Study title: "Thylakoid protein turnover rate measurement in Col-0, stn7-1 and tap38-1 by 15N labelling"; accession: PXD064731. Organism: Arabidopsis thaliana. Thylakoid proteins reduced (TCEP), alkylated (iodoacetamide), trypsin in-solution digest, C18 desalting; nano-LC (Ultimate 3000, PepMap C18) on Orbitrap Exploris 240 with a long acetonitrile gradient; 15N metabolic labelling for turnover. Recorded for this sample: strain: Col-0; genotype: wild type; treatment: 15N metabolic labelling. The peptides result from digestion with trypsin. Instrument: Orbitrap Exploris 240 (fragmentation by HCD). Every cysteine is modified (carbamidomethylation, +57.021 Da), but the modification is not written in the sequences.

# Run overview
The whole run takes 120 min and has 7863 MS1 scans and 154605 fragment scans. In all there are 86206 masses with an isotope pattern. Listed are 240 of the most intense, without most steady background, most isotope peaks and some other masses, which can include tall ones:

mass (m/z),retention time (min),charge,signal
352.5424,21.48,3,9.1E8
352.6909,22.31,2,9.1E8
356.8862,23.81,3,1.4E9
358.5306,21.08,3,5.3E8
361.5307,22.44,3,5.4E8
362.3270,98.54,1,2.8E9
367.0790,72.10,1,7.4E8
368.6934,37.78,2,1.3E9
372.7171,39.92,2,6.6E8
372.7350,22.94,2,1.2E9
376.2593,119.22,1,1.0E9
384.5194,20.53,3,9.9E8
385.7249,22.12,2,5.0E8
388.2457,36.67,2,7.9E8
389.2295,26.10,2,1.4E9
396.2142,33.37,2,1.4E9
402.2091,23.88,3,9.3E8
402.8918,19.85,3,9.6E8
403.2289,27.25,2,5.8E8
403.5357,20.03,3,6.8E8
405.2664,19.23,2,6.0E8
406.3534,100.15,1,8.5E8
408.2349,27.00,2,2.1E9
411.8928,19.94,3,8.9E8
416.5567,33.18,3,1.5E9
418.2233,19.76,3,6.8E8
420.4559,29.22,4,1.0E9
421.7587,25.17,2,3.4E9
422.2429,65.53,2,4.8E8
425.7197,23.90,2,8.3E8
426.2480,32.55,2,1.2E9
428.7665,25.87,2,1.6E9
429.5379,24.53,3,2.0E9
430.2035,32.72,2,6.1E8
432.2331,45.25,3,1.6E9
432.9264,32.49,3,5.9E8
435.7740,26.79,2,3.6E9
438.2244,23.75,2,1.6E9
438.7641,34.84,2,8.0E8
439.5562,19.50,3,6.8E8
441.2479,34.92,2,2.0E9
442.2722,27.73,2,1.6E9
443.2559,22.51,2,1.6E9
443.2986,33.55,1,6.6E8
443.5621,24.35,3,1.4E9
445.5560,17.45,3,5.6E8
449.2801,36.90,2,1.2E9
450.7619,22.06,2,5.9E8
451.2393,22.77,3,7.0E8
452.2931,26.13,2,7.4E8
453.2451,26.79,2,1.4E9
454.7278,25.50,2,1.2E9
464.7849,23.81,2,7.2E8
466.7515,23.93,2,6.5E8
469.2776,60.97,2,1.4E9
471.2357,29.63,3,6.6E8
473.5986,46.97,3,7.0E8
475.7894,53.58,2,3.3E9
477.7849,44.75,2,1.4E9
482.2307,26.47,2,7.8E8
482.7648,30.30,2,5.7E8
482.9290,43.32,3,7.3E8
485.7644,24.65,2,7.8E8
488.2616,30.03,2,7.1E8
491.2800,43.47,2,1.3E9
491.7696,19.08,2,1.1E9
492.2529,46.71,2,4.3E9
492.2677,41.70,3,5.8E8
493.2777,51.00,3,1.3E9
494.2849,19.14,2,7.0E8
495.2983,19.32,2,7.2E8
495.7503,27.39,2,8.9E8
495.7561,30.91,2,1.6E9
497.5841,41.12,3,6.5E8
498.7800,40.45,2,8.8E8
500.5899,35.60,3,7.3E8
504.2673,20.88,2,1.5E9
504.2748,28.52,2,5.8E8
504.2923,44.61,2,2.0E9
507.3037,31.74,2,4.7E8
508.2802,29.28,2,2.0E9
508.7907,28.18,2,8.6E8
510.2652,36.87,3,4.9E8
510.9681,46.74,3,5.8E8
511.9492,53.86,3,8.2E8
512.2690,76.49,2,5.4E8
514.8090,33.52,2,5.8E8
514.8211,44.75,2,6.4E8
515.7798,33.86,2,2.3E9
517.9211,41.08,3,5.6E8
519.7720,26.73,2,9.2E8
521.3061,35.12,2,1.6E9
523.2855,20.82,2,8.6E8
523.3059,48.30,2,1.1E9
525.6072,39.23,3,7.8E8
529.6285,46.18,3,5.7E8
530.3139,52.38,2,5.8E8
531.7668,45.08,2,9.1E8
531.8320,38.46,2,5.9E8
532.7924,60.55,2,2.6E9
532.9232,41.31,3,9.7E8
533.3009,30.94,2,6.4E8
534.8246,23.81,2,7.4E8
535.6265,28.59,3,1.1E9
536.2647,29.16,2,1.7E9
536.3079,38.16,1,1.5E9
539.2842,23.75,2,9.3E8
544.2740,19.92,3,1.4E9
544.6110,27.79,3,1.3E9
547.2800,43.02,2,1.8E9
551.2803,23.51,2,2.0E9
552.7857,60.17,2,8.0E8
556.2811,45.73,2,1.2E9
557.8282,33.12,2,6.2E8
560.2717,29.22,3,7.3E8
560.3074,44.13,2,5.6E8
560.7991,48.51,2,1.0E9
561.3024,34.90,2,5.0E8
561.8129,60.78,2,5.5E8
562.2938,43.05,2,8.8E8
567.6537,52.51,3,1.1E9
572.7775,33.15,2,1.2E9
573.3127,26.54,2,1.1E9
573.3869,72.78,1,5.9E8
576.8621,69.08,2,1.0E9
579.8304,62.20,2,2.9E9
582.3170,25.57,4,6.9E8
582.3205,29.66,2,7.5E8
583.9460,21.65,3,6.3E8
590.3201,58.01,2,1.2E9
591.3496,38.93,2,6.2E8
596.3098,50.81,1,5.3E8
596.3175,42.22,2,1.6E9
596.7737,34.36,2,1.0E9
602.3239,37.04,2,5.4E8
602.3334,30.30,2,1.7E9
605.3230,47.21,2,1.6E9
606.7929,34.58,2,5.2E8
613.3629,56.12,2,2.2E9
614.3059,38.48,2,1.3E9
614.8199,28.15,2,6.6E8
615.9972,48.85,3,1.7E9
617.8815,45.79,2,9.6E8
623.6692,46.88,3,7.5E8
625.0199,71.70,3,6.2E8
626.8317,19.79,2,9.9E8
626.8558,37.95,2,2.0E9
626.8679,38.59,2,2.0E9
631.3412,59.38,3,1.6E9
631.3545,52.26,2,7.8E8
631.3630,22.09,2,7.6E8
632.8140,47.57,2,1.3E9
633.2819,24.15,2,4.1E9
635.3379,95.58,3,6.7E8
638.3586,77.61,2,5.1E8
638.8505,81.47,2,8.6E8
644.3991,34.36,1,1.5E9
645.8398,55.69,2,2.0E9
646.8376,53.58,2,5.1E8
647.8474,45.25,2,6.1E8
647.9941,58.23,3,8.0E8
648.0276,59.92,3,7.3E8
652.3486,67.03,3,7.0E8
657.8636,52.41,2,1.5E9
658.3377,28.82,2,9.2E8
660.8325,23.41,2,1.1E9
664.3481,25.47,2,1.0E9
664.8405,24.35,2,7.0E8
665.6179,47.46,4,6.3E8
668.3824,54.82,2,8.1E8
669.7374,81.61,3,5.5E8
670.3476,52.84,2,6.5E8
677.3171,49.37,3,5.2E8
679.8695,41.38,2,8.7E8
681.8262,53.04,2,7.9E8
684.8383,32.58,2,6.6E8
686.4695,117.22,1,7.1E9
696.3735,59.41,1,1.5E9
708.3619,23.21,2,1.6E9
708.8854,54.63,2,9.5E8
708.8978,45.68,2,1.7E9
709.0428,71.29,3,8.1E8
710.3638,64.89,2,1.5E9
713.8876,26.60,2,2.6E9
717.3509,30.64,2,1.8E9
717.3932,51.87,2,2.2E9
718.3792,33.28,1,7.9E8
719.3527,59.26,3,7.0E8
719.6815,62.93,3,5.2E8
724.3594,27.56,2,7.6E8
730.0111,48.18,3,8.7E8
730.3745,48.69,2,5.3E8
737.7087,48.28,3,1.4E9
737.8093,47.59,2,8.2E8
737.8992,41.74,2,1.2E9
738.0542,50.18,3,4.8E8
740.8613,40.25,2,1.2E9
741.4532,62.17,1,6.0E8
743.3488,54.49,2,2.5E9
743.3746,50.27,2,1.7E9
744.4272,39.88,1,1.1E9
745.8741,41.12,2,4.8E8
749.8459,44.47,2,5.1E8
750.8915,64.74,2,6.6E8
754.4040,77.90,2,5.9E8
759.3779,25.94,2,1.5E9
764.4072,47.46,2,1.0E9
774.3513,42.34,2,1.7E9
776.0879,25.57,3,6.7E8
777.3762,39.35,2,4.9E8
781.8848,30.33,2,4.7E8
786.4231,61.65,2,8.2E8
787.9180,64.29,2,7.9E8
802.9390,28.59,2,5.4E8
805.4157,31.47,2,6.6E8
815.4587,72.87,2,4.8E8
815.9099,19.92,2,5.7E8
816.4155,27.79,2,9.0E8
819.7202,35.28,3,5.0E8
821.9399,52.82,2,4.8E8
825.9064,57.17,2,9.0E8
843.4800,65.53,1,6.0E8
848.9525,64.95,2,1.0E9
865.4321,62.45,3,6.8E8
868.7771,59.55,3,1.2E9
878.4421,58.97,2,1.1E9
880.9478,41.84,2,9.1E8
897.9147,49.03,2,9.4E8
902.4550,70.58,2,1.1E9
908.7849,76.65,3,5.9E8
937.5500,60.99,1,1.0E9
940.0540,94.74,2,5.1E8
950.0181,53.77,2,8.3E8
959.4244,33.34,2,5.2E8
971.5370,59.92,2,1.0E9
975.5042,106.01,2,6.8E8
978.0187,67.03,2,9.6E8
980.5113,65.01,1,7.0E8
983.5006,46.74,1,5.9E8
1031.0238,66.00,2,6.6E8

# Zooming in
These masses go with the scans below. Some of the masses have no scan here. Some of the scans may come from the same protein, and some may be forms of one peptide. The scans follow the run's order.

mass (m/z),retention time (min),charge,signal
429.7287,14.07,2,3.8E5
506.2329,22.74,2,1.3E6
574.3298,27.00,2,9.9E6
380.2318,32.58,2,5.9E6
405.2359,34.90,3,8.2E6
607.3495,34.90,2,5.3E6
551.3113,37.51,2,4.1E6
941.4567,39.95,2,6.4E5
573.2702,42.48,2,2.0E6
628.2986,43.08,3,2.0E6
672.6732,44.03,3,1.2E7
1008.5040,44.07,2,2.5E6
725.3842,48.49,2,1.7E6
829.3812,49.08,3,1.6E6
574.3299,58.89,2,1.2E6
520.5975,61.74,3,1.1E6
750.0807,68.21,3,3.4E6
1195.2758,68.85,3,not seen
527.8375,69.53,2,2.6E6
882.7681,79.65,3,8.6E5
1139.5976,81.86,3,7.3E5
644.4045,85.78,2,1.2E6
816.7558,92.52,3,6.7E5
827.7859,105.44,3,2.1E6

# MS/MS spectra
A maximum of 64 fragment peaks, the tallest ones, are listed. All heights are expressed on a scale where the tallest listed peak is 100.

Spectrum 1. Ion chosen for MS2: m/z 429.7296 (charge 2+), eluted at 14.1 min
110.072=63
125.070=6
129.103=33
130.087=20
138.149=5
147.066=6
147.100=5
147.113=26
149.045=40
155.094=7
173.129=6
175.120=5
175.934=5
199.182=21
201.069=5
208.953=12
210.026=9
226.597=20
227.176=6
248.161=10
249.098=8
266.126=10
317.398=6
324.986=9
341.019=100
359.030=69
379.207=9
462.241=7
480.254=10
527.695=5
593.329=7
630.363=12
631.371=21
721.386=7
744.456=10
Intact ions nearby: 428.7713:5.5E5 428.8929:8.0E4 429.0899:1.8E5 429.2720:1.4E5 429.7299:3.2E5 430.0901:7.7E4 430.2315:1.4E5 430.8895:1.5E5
Match: HQLTMTK
P(correct): 99%
Other candidates: none
Protein: Protein TOC75-3, chloroplastic (TOC75-3, Q9STE8)
Identified fragments: 110.072 (immonium H) | 129.103 (y1-H2O) | 130.087 (y1-NH3) | 147.113 (y1) | 248.161 (y2) | 249.098 (b2-NH3) | 266.126 (b2) | 379.207 (b3) | 462.241 (b4-H2O) | 480.254 (b4) | 593.329 (y5) | 721.386 (y6)

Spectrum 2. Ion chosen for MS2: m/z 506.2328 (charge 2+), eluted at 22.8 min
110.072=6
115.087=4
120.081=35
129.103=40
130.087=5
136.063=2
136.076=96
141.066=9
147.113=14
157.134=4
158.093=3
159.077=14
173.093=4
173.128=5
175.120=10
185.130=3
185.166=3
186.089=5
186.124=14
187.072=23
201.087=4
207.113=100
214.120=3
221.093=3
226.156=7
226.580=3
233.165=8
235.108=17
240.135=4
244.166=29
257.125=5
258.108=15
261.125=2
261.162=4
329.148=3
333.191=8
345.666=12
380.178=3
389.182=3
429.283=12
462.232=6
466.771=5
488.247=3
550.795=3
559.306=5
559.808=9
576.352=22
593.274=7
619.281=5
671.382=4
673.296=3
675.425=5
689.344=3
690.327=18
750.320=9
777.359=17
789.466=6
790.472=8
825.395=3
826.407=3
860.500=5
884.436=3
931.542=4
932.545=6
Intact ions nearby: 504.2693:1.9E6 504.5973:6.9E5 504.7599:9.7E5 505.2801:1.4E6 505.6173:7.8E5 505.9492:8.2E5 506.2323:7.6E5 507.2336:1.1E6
Match: SFSPMESAR
P(correct): 99%
Other candidates: none
Protein: Cell division protein FtsZ homolog 1, chloroplastic (FTSZ1, Q42545)
Identified fragments: 120.081 (immonium F) | 158.093 (y1-NH3) | 175.120 (y1) | 207.113 (a2) | 235.108 (b2) | 333.191 (y3) | 345.666 (y6^2+) | 380.178 (y7-H2O^2+) | 389.182 (y7^2+) | 462.232 (y4) | 593.274 (y5) | 673.296 (y6-NH3) | 690.327 (y6) | 777.359 (y7)

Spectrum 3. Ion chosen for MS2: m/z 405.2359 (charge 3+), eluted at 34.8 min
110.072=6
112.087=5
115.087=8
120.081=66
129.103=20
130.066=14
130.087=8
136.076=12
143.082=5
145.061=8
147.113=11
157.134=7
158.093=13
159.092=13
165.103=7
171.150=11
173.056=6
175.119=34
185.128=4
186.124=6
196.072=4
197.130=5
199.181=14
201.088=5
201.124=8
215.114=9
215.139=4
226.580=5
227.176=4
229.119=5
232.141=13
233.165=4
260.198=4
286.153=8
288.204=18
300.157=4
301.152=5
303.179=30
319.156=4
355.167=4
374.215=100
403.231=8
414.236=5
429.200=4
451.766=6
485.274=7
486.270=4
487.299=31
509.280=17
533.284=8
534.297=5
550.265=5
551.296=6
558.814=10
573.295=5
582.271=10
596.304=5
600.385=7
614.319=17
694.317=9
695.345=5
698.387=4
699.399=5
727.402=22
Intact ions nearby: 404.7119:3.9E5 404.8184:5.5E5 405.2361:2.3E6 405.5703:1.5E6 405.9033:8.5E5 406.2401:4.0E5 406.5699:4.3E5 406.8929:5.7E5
Match: GKDLAELIAAGR
P(correct): 99%
Other candidates: none
Protein: hypothetical protein (AT9943_LOCUS7855, A0A5S9X1S0) (or a close relative)
Identified fragments: 112.087 (immonium R-NH3) | 115.087 (internal-AA-CO) | 143.082 (internal-AA) | 157.134 (internal-LA-CO) | 158.093 (y1-NH3) | 175.119 (y1) | 185.128 (internal-LA) | 186.124 (b2) | 199.181 (internal-LI-CO) | 201.088 (internal-AE) | 201.124 (internal-DL-CO) | 215.114 (y2-NH3) | 227.176 (internal-LI) | 229.119 (internal-DL) | 232.141 (y2) | 286.153 (y3-NH3) | 300.157 (internal-DLA) | 301.152 (b3) | 303.179 (y3) | 374.215 (y4) | 414.236 (b4) | 429.200 (internal-DLAE) | 485.274 (b5) | 487.299 (y5) | 596.304 (b6-H2O) | 600.385 (y6) | 614.319 (b6) | 727.402 (b7)

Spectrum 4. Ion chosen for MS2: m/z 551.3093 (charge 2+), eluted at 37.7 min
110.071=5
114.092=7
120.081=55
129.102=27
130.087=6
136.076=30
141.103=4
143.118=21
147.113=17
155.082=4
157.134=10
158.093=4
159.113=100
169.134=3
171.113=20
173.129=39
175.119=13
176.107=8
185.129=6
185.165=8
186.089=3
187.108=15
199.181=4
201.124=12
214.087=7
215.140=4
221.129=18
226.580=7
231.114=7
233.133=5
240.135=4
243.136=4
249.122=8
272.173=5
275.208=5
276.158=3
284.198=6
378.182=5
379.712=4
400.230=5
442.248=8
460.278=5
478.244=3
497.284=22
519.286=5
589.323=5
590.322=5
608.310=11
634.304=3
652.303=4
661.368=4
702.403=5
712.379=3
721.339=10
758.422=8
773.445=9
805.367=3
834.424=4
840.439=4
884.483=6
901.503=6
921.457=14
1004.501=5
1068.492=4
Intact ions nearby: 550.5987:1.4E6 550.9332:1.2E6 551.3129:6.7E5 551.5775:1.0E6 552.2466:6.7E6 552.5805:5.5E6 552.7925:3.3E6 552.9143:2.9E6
Match: SLQALEAIEK
P(correct): 99%
Other candidates: none
Protein: Cell division protein FtsZ homolog 1, chloroplastic (FTSZ1, Q42545)
Identified fragments: 129.102 (y1-H2O) | 130.087 (y1-NH3) | 147.113 (y1) | 173.129 (a2) | 201.124 (b2) | 276.158 (y2) | 442.248 (y8-H2O^2+) | 460.278 (y4) | 589.323 (y5) | 702.403 (y6) | 773.445 (y7) | 884.483 (y8-NH3) | 901.503 (y8)

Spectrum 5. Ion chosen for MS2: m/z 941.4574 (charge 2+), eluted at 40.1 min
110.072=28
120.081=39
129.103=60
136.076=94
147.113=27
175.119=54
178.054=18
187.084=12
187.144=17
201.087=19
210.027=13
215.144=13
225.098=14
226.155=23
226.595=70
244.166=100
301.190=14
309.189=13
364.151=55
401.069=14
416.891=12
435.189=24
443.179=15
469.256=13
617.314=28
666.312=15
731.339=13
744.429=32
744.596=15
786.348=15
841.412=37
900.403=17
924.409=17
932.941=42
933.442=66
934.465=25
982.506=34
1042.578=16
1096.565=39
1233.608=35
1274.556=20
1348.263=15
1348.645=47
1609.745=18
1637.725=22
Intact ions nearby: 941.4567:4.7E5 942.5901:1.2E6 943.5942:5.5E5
Match: AEYAVDHNNGTGALFFR
P(correct): 99%
Other candidates: none
Protein: Protein TOC75-3, chloroplastic (TOC75-3, Q9STE8)
Identified fragments: 110.072 (immonium H) | 120.081 (immonium F) | 136.076 (immonium Y) | 175.119 (y1) | 201.087 (b2) | 364.151 (b3) | 435.189 (b4) | 469.256 (y3) | 617.314 (y11^2+) | 666.312 (y12-NH3^2+) | 786.348 (b7) | 841.412 (y15^2+) | 932.941 (p-NH3^2+) | 933.442 (p-NH3^2+ iso1) | 982.506 (y9) | 1096.565 (y10) | 1233.608 (y11) | 1348.645 (y12)

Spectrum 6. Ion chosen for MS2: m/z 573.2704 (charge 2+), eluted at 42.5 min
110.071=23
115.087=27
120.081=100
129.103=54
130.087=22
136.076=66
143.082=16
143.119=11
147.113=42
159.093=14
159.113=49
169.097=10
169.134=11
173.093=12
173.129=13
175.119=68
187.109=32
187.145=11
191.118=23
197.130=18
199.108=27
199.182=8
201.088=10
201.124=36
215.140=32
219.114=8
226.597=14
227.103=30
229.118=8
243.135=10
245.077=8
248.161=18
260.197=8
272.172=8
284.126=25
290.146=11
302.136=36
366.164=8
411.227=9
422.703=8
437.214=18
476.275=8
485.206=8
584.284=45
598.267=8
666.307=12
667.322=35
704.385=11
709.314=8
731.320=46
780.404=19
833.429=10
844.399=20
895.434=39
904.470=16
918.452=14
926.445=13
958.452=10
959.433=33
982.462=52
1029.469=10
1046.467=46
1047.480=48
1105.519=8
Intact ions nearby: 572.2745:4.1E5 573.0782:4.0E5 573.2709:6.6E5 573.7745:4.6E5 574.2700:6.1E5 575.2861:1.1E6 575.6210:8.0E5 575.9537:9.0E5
Match: VSDIM(ox)FFDR
P(correct): 99%
Other candidates: none
Protein: Protein TOC75-3, chloroplastic (TOC75-3, Q9STE8)
Identified fragments: 120.081 (immonium F) | 159.113 (a2) | 169.097 (b2-H2O) | 175.119 (y1) | 187.109 (b2) | 284.126 (b3-H2O) | 290.146 (y2) | 302.136 (b3) | 366.164 (y5^2+) | 422.703 (y6^2+) | 437.214 (y3) | 584.284 (y4) | 667.322 (y5-CH4SO) | 731.320 (y5) | 780.404 (y6-CH4SO) | 844.399 (y6) | 895.434 (y7-CH4SO) | 959.433 (y7) | 982.462 (y8-CH4SO) | 1046.467 (y8) | 1047.480 (y8 iso1)

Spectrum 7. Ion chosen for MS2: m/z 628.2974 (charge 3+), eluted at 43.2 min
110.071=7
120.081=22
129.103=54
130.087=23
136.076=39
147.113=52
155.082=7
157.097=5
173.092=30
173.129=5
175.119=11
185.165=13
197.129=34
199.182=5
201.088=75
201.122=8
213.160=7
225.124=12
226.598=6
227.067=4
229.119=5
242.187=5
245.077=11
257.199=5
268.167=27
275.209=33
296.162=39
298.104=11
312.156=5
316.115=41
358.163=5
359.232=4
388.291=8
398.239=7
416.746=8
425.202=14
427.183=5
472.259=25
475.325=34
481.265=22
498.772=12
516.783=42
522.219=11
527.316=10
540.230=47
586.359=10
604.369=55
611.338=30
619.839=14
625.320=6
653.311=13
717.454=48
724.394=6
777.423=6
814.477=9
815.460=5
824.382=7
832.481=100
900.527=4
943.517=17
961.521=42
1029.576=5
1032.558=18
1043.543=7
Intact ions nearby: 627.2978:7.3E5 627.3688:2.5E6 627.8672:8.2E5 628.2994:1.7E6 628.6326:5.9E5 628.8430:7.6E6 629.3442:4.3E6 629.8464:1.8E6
Match: unknown

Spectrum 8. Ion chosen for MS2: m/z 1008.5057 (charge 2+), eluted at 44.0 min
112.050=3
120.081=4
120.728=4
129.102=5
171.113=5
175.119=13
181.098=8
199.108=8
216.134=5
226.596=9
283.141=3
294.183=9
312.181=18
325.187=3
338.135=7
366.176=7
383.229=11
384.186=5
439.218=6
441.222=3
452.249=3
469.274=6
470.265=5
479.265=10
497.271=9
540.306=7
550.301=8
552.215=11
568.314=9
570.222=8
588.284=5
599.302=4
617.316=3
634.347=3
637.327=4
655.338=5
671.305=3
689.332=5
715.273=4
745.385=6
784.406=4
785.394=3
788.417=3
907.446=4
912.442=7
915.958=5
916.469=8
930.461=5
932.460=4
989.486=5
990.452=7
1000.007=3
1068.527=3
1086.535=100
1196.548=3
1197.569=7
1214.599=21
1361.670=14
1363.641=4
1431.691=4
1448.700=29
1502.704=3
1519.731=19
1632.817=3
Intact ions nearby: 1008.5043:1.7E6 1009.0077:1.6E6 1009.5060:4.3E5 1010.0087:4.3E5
Match: GGAPTLASFQPGGSVTFEHR
P(correct): 99%
Other candidates: none
Protein: Protein TOC75-3, chloroplastic (TOC75-3, Q9STE8)
Identified fragments: 120.081 (immonium F) | 171.113 (internal-PT-CO) | 175.119 (y1) | 181.098 (internal-PT-H2O) | 199.108 (internal-PT) | 283.141 (b4) | 312.181 (y2) | 366.176 (b5-H2O) | 383.229 (internal-APTL) | 384.186 (b5) | 441.222 (y3) | 469.274 (a6) | 470.265 (internal-PTLAS) | 479.265 (b6-H2O) | 497.271 (b6) | 550.301 (b7-H2O) | 568.314 (b7) | 588.284 (y4) | 637.327 (b8-H2O) | 655.338 (b8) | 689.332 (y5) | 784.406 (b9-H2O) | 788.417 (y6) | 907.446 (y17-NH3^2+) | 912.442 (b10-H2O) | 915.958 (y17^2+) | 930.461 (b10) | 932.460 (y8) | 989.486 (y9) | 1000.007 (p-NH3^2+) | 1068.527 (y10-H2O) | 1086.535 (y10) | 1197.569 (y11-NH3) | 1214.599 (y11) | 1361.670 (y12) | 1431.691 (y13-NH3) | 1448.700 (y13) | 1502.704 (y14-NH3) | 1519.731 (y14) | 1632.817 (y15)

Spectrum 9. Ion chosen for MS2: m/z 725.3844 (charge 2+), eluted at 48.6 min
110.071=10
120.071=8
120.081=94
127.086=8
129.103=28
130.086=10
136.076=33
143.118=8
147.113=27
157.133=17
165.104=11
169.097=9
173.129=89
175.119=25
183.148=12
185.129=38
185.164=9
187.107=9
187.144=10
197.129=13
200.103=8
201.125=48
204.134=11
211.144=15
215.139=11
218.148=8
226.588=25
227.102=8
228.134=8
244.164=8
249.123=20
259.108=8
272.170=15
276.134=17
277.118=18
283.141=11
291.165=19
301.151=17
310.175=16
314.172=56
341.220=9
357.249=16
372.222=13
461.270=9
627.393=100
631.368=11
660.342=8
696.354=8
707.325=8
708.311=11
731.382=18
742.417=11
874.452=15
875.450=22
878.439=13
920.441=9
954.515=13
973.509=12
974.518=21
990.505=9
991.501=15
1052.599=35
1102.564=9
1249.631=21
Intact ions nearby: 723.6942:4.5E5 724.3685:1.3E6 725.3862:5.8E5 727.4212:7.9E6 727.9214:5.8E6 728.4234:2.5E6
Match: TVFQVDQ(deam)GLGIGSK
P(correct): 95%
Other candidates: none
Protein: Protein TOC75-3, chloroplastic (TOC75-3, Q9STE8)
Identified fragments: 120.081 (immonium F) | 129.103 (y1-H2O) | 130.086 (y1-NH3) | 147.113 (y1) | 173.129 (a2) | 201.125 (b2) | 228.134 (internal-GLG) | 291.165 (y3) | 341.220 (internal-GLGI) | 461.270 (y5) | 631.368 (y7) | 742.417 (y8-H2O) | 875.450 (y9) | 974.518 (y10) | 1102.564 (y11) | 1249.631 (y12)

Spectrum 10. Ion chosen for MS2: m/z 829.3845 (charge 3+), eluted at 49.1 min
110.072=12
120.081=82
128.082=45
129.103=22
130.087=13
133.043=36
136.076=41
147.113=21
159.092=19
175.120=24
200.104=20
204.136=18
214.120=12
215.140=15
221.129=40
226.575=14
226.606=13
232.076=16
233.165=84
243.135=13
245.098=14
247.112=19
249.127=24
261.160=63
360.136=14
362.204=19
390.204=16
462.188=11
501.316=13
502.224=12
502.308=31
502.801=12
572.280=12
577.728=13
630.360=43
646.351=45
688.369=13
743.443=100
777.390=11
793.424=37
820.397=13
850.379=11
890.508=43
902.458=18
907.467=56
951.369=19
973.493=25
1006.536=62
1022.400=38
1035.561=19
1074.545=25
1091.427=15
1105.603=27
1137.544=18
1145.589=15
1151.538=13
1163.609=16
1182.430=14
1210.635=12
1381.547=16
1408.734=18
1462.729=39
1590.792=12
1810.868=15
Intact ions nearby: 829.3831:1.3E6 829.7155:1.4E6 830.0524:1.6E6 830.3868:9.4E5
Match: WYHDEGYACAQVVNFGNLNTK
P(correct): 99%
Other candidates: none
Protein: Protein TOC75-3, chloroplastic (TOC75-3, Q9STE8)
Identified fragments: 110.072 (immonium H) | 120.081 (immonium F) | 129.103 (y1-H2O) | 130.087 (y1-NH3) | 133.043 (immonium C(cam)) | 136.076 (immonium Y) | 147.113 (y1) | 159.092 (immonium W) | 360.136 (internal-CAQ) | 362.204 (y3) | 646.351 (y6) | 793.424 (y7) | 907.467 (y8) | 951.369 (b7) | 1006.536 (y9) | 1022.400 (b8) | 1105.603 (y10) | 1182.430 (b9) | 1381.547 (b11)

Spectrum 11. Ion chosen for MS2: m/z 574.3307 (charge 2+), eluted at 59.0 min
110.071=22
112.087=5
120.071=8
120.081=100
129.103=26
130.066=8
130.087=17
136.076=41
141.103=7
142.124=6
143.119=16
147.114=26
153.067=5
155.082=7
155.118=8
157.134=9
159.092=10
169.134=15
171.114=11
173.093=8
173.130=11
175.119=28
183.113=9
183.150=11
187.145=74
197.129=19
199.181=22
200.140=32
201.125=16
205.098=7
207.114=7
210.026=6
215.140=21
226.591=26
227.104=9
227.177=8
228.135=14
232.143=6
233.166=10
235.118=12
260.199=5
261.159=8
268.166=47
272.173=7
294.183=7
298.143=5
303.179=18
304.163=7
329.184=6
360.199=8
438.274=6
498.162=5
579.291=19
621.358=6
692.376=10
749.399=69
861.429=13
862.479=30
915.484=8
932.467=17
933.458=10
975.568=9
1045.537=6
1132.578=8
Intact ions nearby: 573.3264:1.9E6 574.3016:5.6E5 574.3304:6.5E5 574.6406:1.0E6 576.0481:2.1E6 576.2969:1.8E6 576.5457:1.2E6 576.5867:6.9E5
Match: ATLIGLFEAGR
P(correct): 99%
Other candidates: none
Protein: Glucomannan 4-beta-mannosyltransferase 2 (CSLA2, Q9FNI7)
Identified fragments: 112.087 (immonium R-NH3) | 120.081 (immonium F) | 155.082 (b2-H2O) | 173.093 (b2) | 175.119 (y1) | 232.143 (y2) | 268.166 (b3-H2O) | 303.179 (y3) | 438.274 (b5-H2O) | 579.291 (y5) | 692.376 (y6) | 749.399 (y7) | 862.479 (y8) | 975.568 (y9)

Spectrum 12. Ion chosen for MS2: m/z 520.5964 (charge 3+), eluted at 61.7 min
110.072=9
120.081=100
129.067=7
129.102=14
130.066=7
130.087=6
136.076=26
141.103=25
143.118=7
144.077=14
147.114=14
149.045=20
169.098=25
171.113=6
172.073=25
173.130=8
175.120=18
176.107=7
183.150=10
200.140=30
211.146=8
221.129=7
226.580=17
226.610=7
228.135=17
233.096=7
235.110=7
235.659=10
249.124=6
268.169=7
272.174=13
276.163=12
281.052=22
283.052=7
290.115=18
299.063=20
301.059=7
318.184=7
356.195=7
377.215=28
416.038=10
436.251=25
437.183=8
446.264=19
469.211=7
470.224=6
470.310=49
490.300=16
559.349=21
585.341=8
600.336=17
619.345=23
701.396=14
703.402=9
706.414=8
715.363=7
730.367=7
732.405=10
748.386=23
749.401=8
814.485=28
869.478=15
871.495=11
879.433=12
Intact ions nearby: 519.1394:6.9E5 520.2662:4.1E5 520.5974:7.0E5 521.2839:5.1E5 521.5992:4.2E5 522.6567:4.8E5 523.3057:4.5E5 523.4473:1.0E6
Match: FTYGLVMEEITTR
P(correct): 99%
Other candidates: none
Protein: Protein TOC75-3, chloroplastic (TOC75-3, Q9STE8)
Identified fragments: 120.081 (immonium F) | 136.076 (immonium Y) | 175.120 (y1) | 221.129 (a2) | 249.124 (b2) | 377.215 (y3) | 469.211 (b4) | 490.300 (y4) | 619.345 (y5) | 730.367 (y6-H2O) | 748.386 (y6) | 879.433 (y7)
Probably mixed in: VQQMVELFDPVVR (3+, m/z 520.61): 228.135 (b2) | 356.195 (b3) | 470.310 (y4) | 585.341 (y5) | 732.405 (y6)

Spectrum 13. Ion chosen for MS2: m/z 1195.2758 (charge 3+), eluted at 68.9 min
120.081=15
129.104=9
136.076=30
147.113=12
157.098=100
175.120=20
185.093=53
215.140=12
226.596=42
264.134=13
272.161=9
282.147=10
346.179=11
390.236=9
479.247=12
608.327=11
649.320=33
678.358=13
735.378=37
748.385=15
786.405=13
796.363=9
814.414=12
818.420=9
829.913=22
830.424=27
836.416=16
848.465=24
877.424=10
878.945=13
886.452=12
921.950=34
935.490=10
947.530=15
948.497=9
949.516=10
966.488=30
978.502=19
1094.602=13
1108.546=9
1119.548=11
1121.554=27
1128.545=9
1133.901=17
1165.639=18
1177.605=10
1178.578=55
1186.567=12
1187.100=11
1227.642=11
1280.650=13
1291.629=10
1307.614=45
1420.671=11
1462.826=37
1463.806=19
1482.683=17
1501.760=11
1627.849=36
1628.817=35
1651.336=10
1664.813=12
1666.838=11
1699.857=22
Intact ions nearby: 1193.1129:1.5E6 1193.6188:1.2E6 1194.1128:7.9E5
Match: SPPPVLVLHGHYGGCVGDLPSYDAFVLGGPYSVR at M+1
P(correct): 90%
Other candidates: none
Protein: Protein TOC75-3, chloroplastic (TOC75-3, Q9STE8)
Identified fragments: 120.081 (immonium F) | 136.076 (immonium Y) | 157.098 (a2) | 175.120 (y1) | 185.093 (b2) | 264.134 (b3-H2O) | 282.147 (b3) | 678.358 (y6) | 735.378 (y7) | 786.405 (b15^2+) | 814.414 (y15^2+) | 848.465 (y8) | 921.950 (b18^2+) | 947.530 (y9) | 978.502 (b19^2+) | 1094.602 (y10) | 1165.639 (y11) | 1280.650 (y12) | 1651.336 (y31^2+) | 1699.857 (y32^2+)

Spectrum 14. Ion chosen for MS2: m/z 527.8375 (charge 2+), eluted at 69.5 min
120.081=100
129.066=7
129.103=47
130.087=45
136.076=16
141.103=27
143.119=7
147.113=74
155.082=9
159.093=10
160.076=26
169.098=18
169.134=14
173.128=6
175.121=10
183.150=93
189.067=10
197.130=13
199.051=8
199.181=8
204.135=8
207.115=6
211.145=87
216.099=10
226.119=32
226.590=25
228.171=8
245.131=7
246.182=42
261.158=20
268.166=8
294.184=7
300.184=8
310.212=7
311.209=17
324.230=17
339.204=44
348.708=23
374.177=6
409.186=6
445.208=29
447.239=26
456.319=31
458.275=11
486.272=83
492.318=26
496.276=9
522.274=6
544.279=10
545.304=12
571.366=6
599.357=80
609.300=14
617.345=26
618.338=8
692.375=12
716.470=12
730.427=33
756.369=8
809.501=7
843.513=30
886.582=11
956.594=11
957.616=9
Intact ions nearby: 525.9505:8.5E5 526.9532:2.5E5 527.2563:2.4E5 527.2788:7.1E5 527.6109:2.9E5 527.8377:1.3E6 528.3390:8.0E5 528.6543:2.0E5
Match: VRETLPLVK
P(correct): 70%
Other candidates: none
Protein: MAF2 (MAF2, C0J8L8), if the peptide is right
Identified fragments: 129.103 (y1-H2O) | 130.087 (y1-NH3) | 147.113 (y1) | 228.171 (y2-H2O) | 246.182 (y2) | 300.184 (b5^2+) | 324.230 (internal-LPL) | 348.708 (b6^2+) | 456.319 (y4) | 458.275 (a4) | 486.272 (b4) | 599.357 (b5) | 809.501 (b7)

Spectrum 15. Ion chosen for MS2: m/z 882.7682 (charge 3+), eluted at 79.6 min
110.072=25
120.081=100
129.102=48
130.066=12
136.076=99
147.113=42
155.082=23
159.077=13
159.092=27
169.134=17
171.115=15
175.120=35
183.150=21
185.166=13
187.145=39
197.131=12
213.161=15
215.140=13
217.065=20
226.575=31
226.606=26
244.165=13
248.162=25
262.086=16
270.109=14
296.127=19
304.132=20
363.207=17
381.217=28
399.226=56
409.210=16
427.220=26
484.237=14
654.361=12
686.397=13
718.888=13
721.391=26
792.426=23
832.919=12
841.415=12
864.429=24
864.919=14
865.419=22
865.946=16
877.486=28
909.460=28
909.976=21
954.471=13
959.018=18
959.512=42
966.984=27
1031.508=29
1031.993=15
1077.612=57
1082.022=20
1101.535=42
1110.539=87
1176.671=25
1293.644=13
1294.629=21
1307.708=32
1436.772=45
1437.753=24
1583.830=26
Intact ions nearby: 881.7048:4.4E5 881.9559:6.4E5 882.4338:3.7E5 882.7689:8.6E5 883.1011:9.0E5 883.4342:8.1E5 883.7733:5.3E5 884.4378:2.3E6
Match: (pyro)-QTTIGTEDSFFEMVSIRPGGVYTK
P(correct): 99%
Other candidates: none
Protein: Protein TOC75-3, chloroplastic (TOC75-3, Q9STE8)
Identified fragments: 120.081 (immonium F) | 129.102 (y1-H2O) | 136.076 (immonium Y) | 147.113 (y1) | 155.082 (internal-PG) | 159.077 (internal-GT) | 171.115 (internal-IG) | 187.145 (internal-TI-CO) | 197.131 (internal-TI-H2O) | 215.140 (internal-TI) | 248.162 (y2) | 296.127 (b3-H2O) | 399.226 (a4) | 409.210 (b4-H2O) | 427.220 (b4) | 484.237 (b5) | 654.361 (y12^2+) | 718.888 (y13^2+) | 721.391 (y7) | 792.426 (y14^2+) | 865.946 (y15^2+) | 877.486 (y8) | 909.460 (y16^2+) | 966.984 (y17^2+) | 1031.508 (y18^2+) | 1031.993 (b19-NH3^2+) | 1077.612 (y10) | 1082.022 (y19^2+) | 1101.535 (y20-H2O^2+) | 1110.539 (y20^2+) | 1176.671 (y11) | 1307.708 (y12) | 1436.772 (y13) | 1583.830 (y14)

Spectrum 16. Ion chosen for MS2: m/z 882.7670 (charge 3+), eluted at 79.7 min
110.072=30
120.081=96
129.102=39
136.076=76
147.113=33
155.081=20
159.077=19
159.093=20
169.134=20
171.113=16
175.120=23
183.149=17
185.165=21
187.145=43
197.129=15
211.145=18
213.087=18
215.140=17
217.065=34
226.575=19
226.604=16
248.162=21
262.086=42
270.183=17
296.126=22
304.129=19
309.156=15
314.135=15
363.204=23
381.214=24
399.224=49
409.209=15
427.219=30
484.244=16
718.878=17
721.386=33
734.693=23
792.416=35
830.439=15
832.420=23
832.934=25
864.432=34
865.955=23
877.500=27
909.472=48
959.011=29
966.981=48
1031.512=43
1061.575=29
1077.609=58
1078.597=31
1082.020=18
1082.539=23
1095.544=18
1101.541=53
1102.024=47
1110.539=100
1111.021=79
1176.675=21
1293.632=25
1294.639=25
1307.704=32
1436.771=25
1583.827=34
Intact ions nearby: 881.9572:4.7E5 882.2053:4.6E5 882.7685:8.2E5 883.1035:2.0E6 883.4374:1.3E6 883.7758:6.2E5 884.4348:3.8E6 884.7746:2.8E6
Same precursor as scan 15 and at about the same time. Recurring here: scan 15's y14, y14^2+, y15^2+, y16^2+, y17^2+, y18^2+, y19^2+ and y20^2+.
Match: (pyro)-QTTIGTEDSFFEMVSIRPGGVYTK
P(correct): 99%
Other candidates: none
Protein: Protein TOC75-3, chloroplastic (TOC75-3, Q9STE8)
Identified fragments: 120.081 (immonium F) | 129.102 (y1-H2O) | 136.076 (immonium Y) | 147.113 (y1) | 155.081 (internal-PG) | 159.077 (internal-GT) | 171.113 (internal-IG) | 187.145 (internal-TI-CO) | 197.129 (internal-TI-H2O) | 213.087 (b2) | 215.140 (internal-TI) | 248.162 (y2) | 296.126 (b3-H2O) | 314.135 (b3) | 399.224 (a4) | 409.209 (b4-H2O) | 427.219 (b4) | 484.244 (b5) | 718.878 (y13^2+) | 721.386 (y7) | 792.416 (y14^2+) | 865.955 (y15^2+) | 877.500 (y8) | 909.472 (y16^2+) | 966.981 (y17^2+) | 1031.512 (y18^2+) | 1077.609 (y10) | 1082.020 (y19^2+) | 1101.541 (y20-H2O^2+) | 1102.024 (y20-NH3^2+) | 1110.539 (y20^2+) | 1176.675 (y11) | 1307.704 (y12) | 1436.771 (y13) | 1583.827 (y14)

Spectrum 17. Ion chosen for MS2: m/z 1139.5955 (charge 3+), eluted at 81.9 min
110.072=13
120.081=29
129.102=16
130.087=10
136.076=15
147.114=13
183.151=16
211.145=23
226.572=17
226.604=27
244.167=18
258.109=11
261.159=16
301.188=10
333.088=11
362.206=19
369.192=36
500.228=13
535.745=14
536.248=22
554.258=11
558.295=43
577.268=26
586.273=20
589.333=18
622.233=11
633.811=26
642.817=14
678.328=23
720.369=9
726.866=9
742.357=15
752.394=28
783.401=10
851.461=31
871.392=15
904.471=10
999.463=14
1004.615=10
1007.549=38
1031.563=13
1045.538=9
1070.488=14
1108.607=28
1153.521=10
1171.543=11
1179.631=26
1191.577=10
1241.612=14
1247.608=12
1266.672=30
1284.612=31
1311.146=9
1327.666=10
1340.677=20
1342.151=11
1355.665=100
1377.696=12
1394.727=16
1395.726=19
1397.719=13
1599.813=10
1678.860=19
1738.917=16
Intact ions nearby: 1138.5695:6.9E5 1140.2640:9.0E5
Match: NRAEEAAEQATLAPLIGSSIQSATGVVYNITGGK
P(correct): 99%
Other candidates: none
Protein: Cell division protein FtsZ homolog 1, chloroplastic (FTSZ1, Q42545)
Identified fragments: 129.102 (y1-H2O) | 130.087 (y1-NH3) | 136.076 (immonium Y) | 147.114 (y1) | 183.151 (internal-PL-CO) | 211.145 (internal-PL) | 258.109 (internal-EQ) | 261.159 (y3) | 362.206 (y4) | 500.228 (b9^2+) | 535.745 (b10^2+) | 577.268 (b11-H2O^2+) | 586.273 (b11^2+) | 589.333 (y6) | 633.811 (b12-H2O^2+) | 642.817 (b12^2+) | 678.328 (b13^2+) | 726.866 (b14^2+) | 742.357 (b7) | 752.394 (y7) | 783.401 (b15^2+) | 851.461 (y8) | 871.392 (b8) | 999.463 (b9) | 1007.549 (y10) | 1031.563 (y21^2+) | 1070.488 (b10) | 1108.607 (y11) | 1153.521 (b11-H2O) | 1171.543 (b11) | 1179.631 (y12) | 1266.672 (y13) | 1284.612 (b12) | 1327.666 (a13) | 1355.665 (b13) | 1377.696 (y14-NH3) | 1394.727 (y14) | 1395.726 (y14 iso1) | 1678.860 (b16) | 1738.917 (y18)

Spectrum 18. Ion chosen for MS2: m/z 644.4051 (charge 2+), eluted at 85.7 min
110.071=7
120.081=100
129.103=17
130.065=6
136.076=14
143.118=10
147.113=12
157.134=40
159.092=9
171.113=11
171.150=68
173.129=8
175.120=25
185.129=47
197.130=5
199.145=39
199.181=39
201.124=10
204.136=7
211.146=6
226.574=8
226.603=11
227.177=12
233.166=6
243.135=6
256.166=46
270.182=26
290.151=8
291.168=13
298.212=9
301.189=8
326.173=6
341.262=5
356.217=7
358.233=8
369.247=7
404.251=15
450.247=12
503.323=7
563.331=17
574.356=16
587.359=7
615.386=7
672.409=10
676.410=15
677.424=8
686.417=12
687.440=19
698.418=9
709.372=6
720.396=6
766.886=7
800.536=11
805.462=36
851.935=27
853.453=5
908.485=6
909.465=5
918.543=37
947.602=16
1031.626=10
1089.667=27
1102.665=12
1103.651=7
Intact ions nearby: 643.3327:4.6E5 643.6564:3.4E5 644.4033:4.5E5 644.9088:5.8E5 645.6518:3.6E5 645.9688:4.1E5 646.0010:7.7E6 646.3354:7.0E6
Match: VVAAFLLAVLSGK
P(correct): 99%
Other candidates: none
Protein: hypothetical protein (AT9943_LOCUS7855, A0A5S9X1S0)
Identified fragments: 120.081 (immonium F) | 129.103 (y1-H2O) | 147.113 (y1) | 171.150 (a2) | 199.145 (b2) | 204.136 (y2) | 270.182 (b3) | 290.151 (internal-AAF) | 291.168 (y3) | 298.212 (internal-LLA) | 404.251 (y4) | 503.323 (y5) | 574.356 (y6) | 687.440 (y7) | 800.536 (y8) | 947.602 (y9) | 1089.667 (y11)

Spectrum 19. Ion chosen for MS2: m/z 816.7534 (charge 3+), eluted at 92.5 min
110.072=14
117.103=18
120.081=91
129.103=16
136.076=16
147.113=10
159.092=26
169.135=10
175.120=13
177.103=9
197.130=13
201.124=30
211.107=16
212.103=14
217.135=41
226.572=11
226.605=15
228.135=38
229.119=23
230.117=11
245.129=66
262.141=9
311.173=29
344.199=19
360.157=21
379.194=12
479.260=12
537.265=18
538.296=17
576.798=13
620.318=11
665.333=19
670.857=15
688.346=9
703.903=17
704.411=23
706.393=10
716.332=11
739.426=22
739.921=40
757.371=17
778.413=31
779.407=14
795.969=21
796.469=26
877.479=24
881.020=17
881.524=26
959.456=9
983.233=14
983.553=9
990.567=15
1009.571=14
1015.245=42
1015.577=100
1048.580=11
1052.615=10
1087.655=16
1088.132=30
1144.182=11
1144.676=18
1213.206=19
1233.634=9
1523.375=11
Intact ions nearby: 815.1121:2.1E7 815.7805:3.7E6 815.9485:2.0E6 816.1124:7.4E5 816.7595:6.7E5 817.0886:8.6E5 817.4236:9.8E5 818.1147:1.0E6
Match: EVVCEVVEGDITQLVIQFQDK
P(correct): 90%
Other candidates: none
Protein: Protein TOC75-3, chloroplastic (TOC75-3, Q9STE8)
Identified fragments: 120.081 (immonium F) | 129.103 (y1-H2O) | 147.113 (y1) | 201.124 (a2) | 211.107 (b2-H2O) | 229.119 (b2) | 262.141 (y2) | 537.265 (y4) | 665.333 (y5) | 716.332 (b6) | 778.413 (y6) | 877.479 (y7) | 990.567 (y8)

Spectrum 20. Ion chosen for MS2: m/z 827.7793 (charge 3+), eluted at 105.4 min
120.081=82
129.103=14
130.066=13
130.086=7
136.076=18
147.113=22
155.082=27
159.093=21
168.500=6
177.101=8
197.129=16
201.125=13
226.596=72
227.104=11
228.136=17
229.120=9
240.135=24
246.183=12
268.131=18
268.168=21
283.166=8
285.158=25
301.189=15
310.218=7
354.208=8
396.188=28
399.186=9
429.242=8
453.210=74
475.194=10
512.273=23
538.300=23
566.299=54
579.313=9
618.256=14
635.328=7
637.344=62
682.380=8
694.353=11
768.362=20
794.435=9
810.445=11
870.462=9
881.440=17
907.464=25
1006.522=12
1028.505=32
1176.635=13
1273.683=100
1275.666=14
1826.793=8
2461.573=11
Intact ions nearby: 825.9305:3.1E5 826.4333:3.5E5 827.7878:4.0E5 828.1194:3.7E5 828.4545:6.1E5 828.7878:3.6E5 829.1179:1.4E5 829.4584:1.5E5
Match: (pyro)-QGVQGISDIITIPGLVNVDFADVK
P(correct): 99%
Other candidates: none
Protein: Cell division protein FtsZ homolog 1, chloroplastic (FTSZ1, Q42545)
Identified fragments: 120.081 (immonium F) | 129.103 (y1-H2O) | 130.086 (y1-NH3) | 147.113 (y1) | 155.082 (internal-PG) | 201.125 (internal-IS) | 228.136 (internal-VQ) | 229.120 (internal-DI) | 240.135 (a3) | 246.183 (y2) | 268.131 (b3) | 268.168 (internal-IPG) | 285.158 (internal-GVQ) | 396.188 (b4) | 453.210 (b5) | 538.300 (a6) | 566.299 (b6) | 579.313 (y5) | 637.344 (y12^2+) | 694.353 (y6) | 768.362 (b8) | 881.440 (b9) | 907.464 (y8) | 1006.522 (y9) | 1176.635 (y11) | 1273.683 (y12)

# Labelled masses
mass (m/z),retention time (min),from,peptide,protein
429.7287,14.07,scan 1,HQLTMTK,TOC75-3
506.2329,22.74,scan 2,SFSPMESAR,FTSZ1
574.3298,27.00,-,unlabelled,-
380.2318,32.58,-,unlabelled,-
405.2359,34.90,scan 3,GKDLAELIAAGR,hypothetical protein (A0A5S9X1S0) (or a close relative)
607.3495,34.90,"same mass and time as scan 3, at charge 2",GKDLAELIAAGR,hypothetical protein (A0A5S9X1S0) (or a close relative)
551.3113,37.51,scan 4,SLQALEAIEK,FTSZ1
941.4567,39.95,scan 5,AEYAVDHNNGTGALFFR,TOC75-3
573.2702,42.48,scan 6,VSDIM(ox)FFDR,TOC75-3
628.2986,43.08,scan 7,unlabelled,-
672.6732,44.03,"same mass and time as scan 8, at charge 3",GGAPTLASFQPGGSVTFEHR,TOC75-3
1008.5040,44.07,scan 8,GGAPTLASFQPGGSVTFEHR,TOC75-3
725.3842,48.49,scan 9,TVFQVDQ(deam)GLGIGSK,TOC75-3
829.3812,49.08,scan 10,WYHDEGYACAQVVNFGNLNTK,TOC75-3
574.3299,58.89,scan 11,ATLIGLFEAGR,CSLA2
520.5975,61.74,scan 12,FTYGLVMEEITTR,TOC75-3
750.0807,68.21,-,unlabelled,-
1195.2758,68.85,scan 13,SPPPVLVLHGHYGGCVGDLPSYDAFVLGGPYSVR at M+1,TOC75-3
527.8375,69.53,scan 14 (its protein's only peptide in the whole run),VRETLPLVK (uncertain),"MAF2, if the peptide is right (rests on one peptide)"
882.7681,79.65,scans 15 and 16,(pyro)-QTTIGTEDSFFEMVSIRPGGVYTK,TOC75-3
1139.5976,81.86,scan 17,NRAEEAAEQATLAPLIGSSIQSATGVVYNITGGK,FTSZ1
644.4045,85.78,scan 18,VVAAFLLAVLSGK,hypothetical protein (A0A5S9X1S0)
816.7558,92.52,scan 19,EVVCEVVEGDITQLVIQFQDK,TOC75-3
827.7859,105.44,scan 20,(pyro)-QGVQGISDIITIPGLVNVDFADVK,FTSZ1

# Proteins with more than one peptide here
- Scans 1, 5, 6, 8, 9, 10, 12, 13, 15, 16 and 19: 10 peptides of Protein TOC75-3, chloroplastic (TOC75-3, Q9STE8). These scans cover residues 172-180, 183-206, 335-376, 466-485, 579-591, 651-664, 671-677, 691-724 and 797-813 of its 818 residues.
- Scans 2, 4, 17 and 20: 4 peptides of Cell division protein FtsZ homolog 1, chloroplastic (FTSZ1, Q42545). These scans cover residues 67-75, 206-215, 254-277 and 297-330 of its 433 residues.
- Scans 3 and 18: 2 peptides of hypothetical protein (AT9943_LOCUS7855, A0A5S9X1S0). These scans cover residues 48-59 and 174-186 of its 286 residues. 1 of the peptides could also come from a close relative.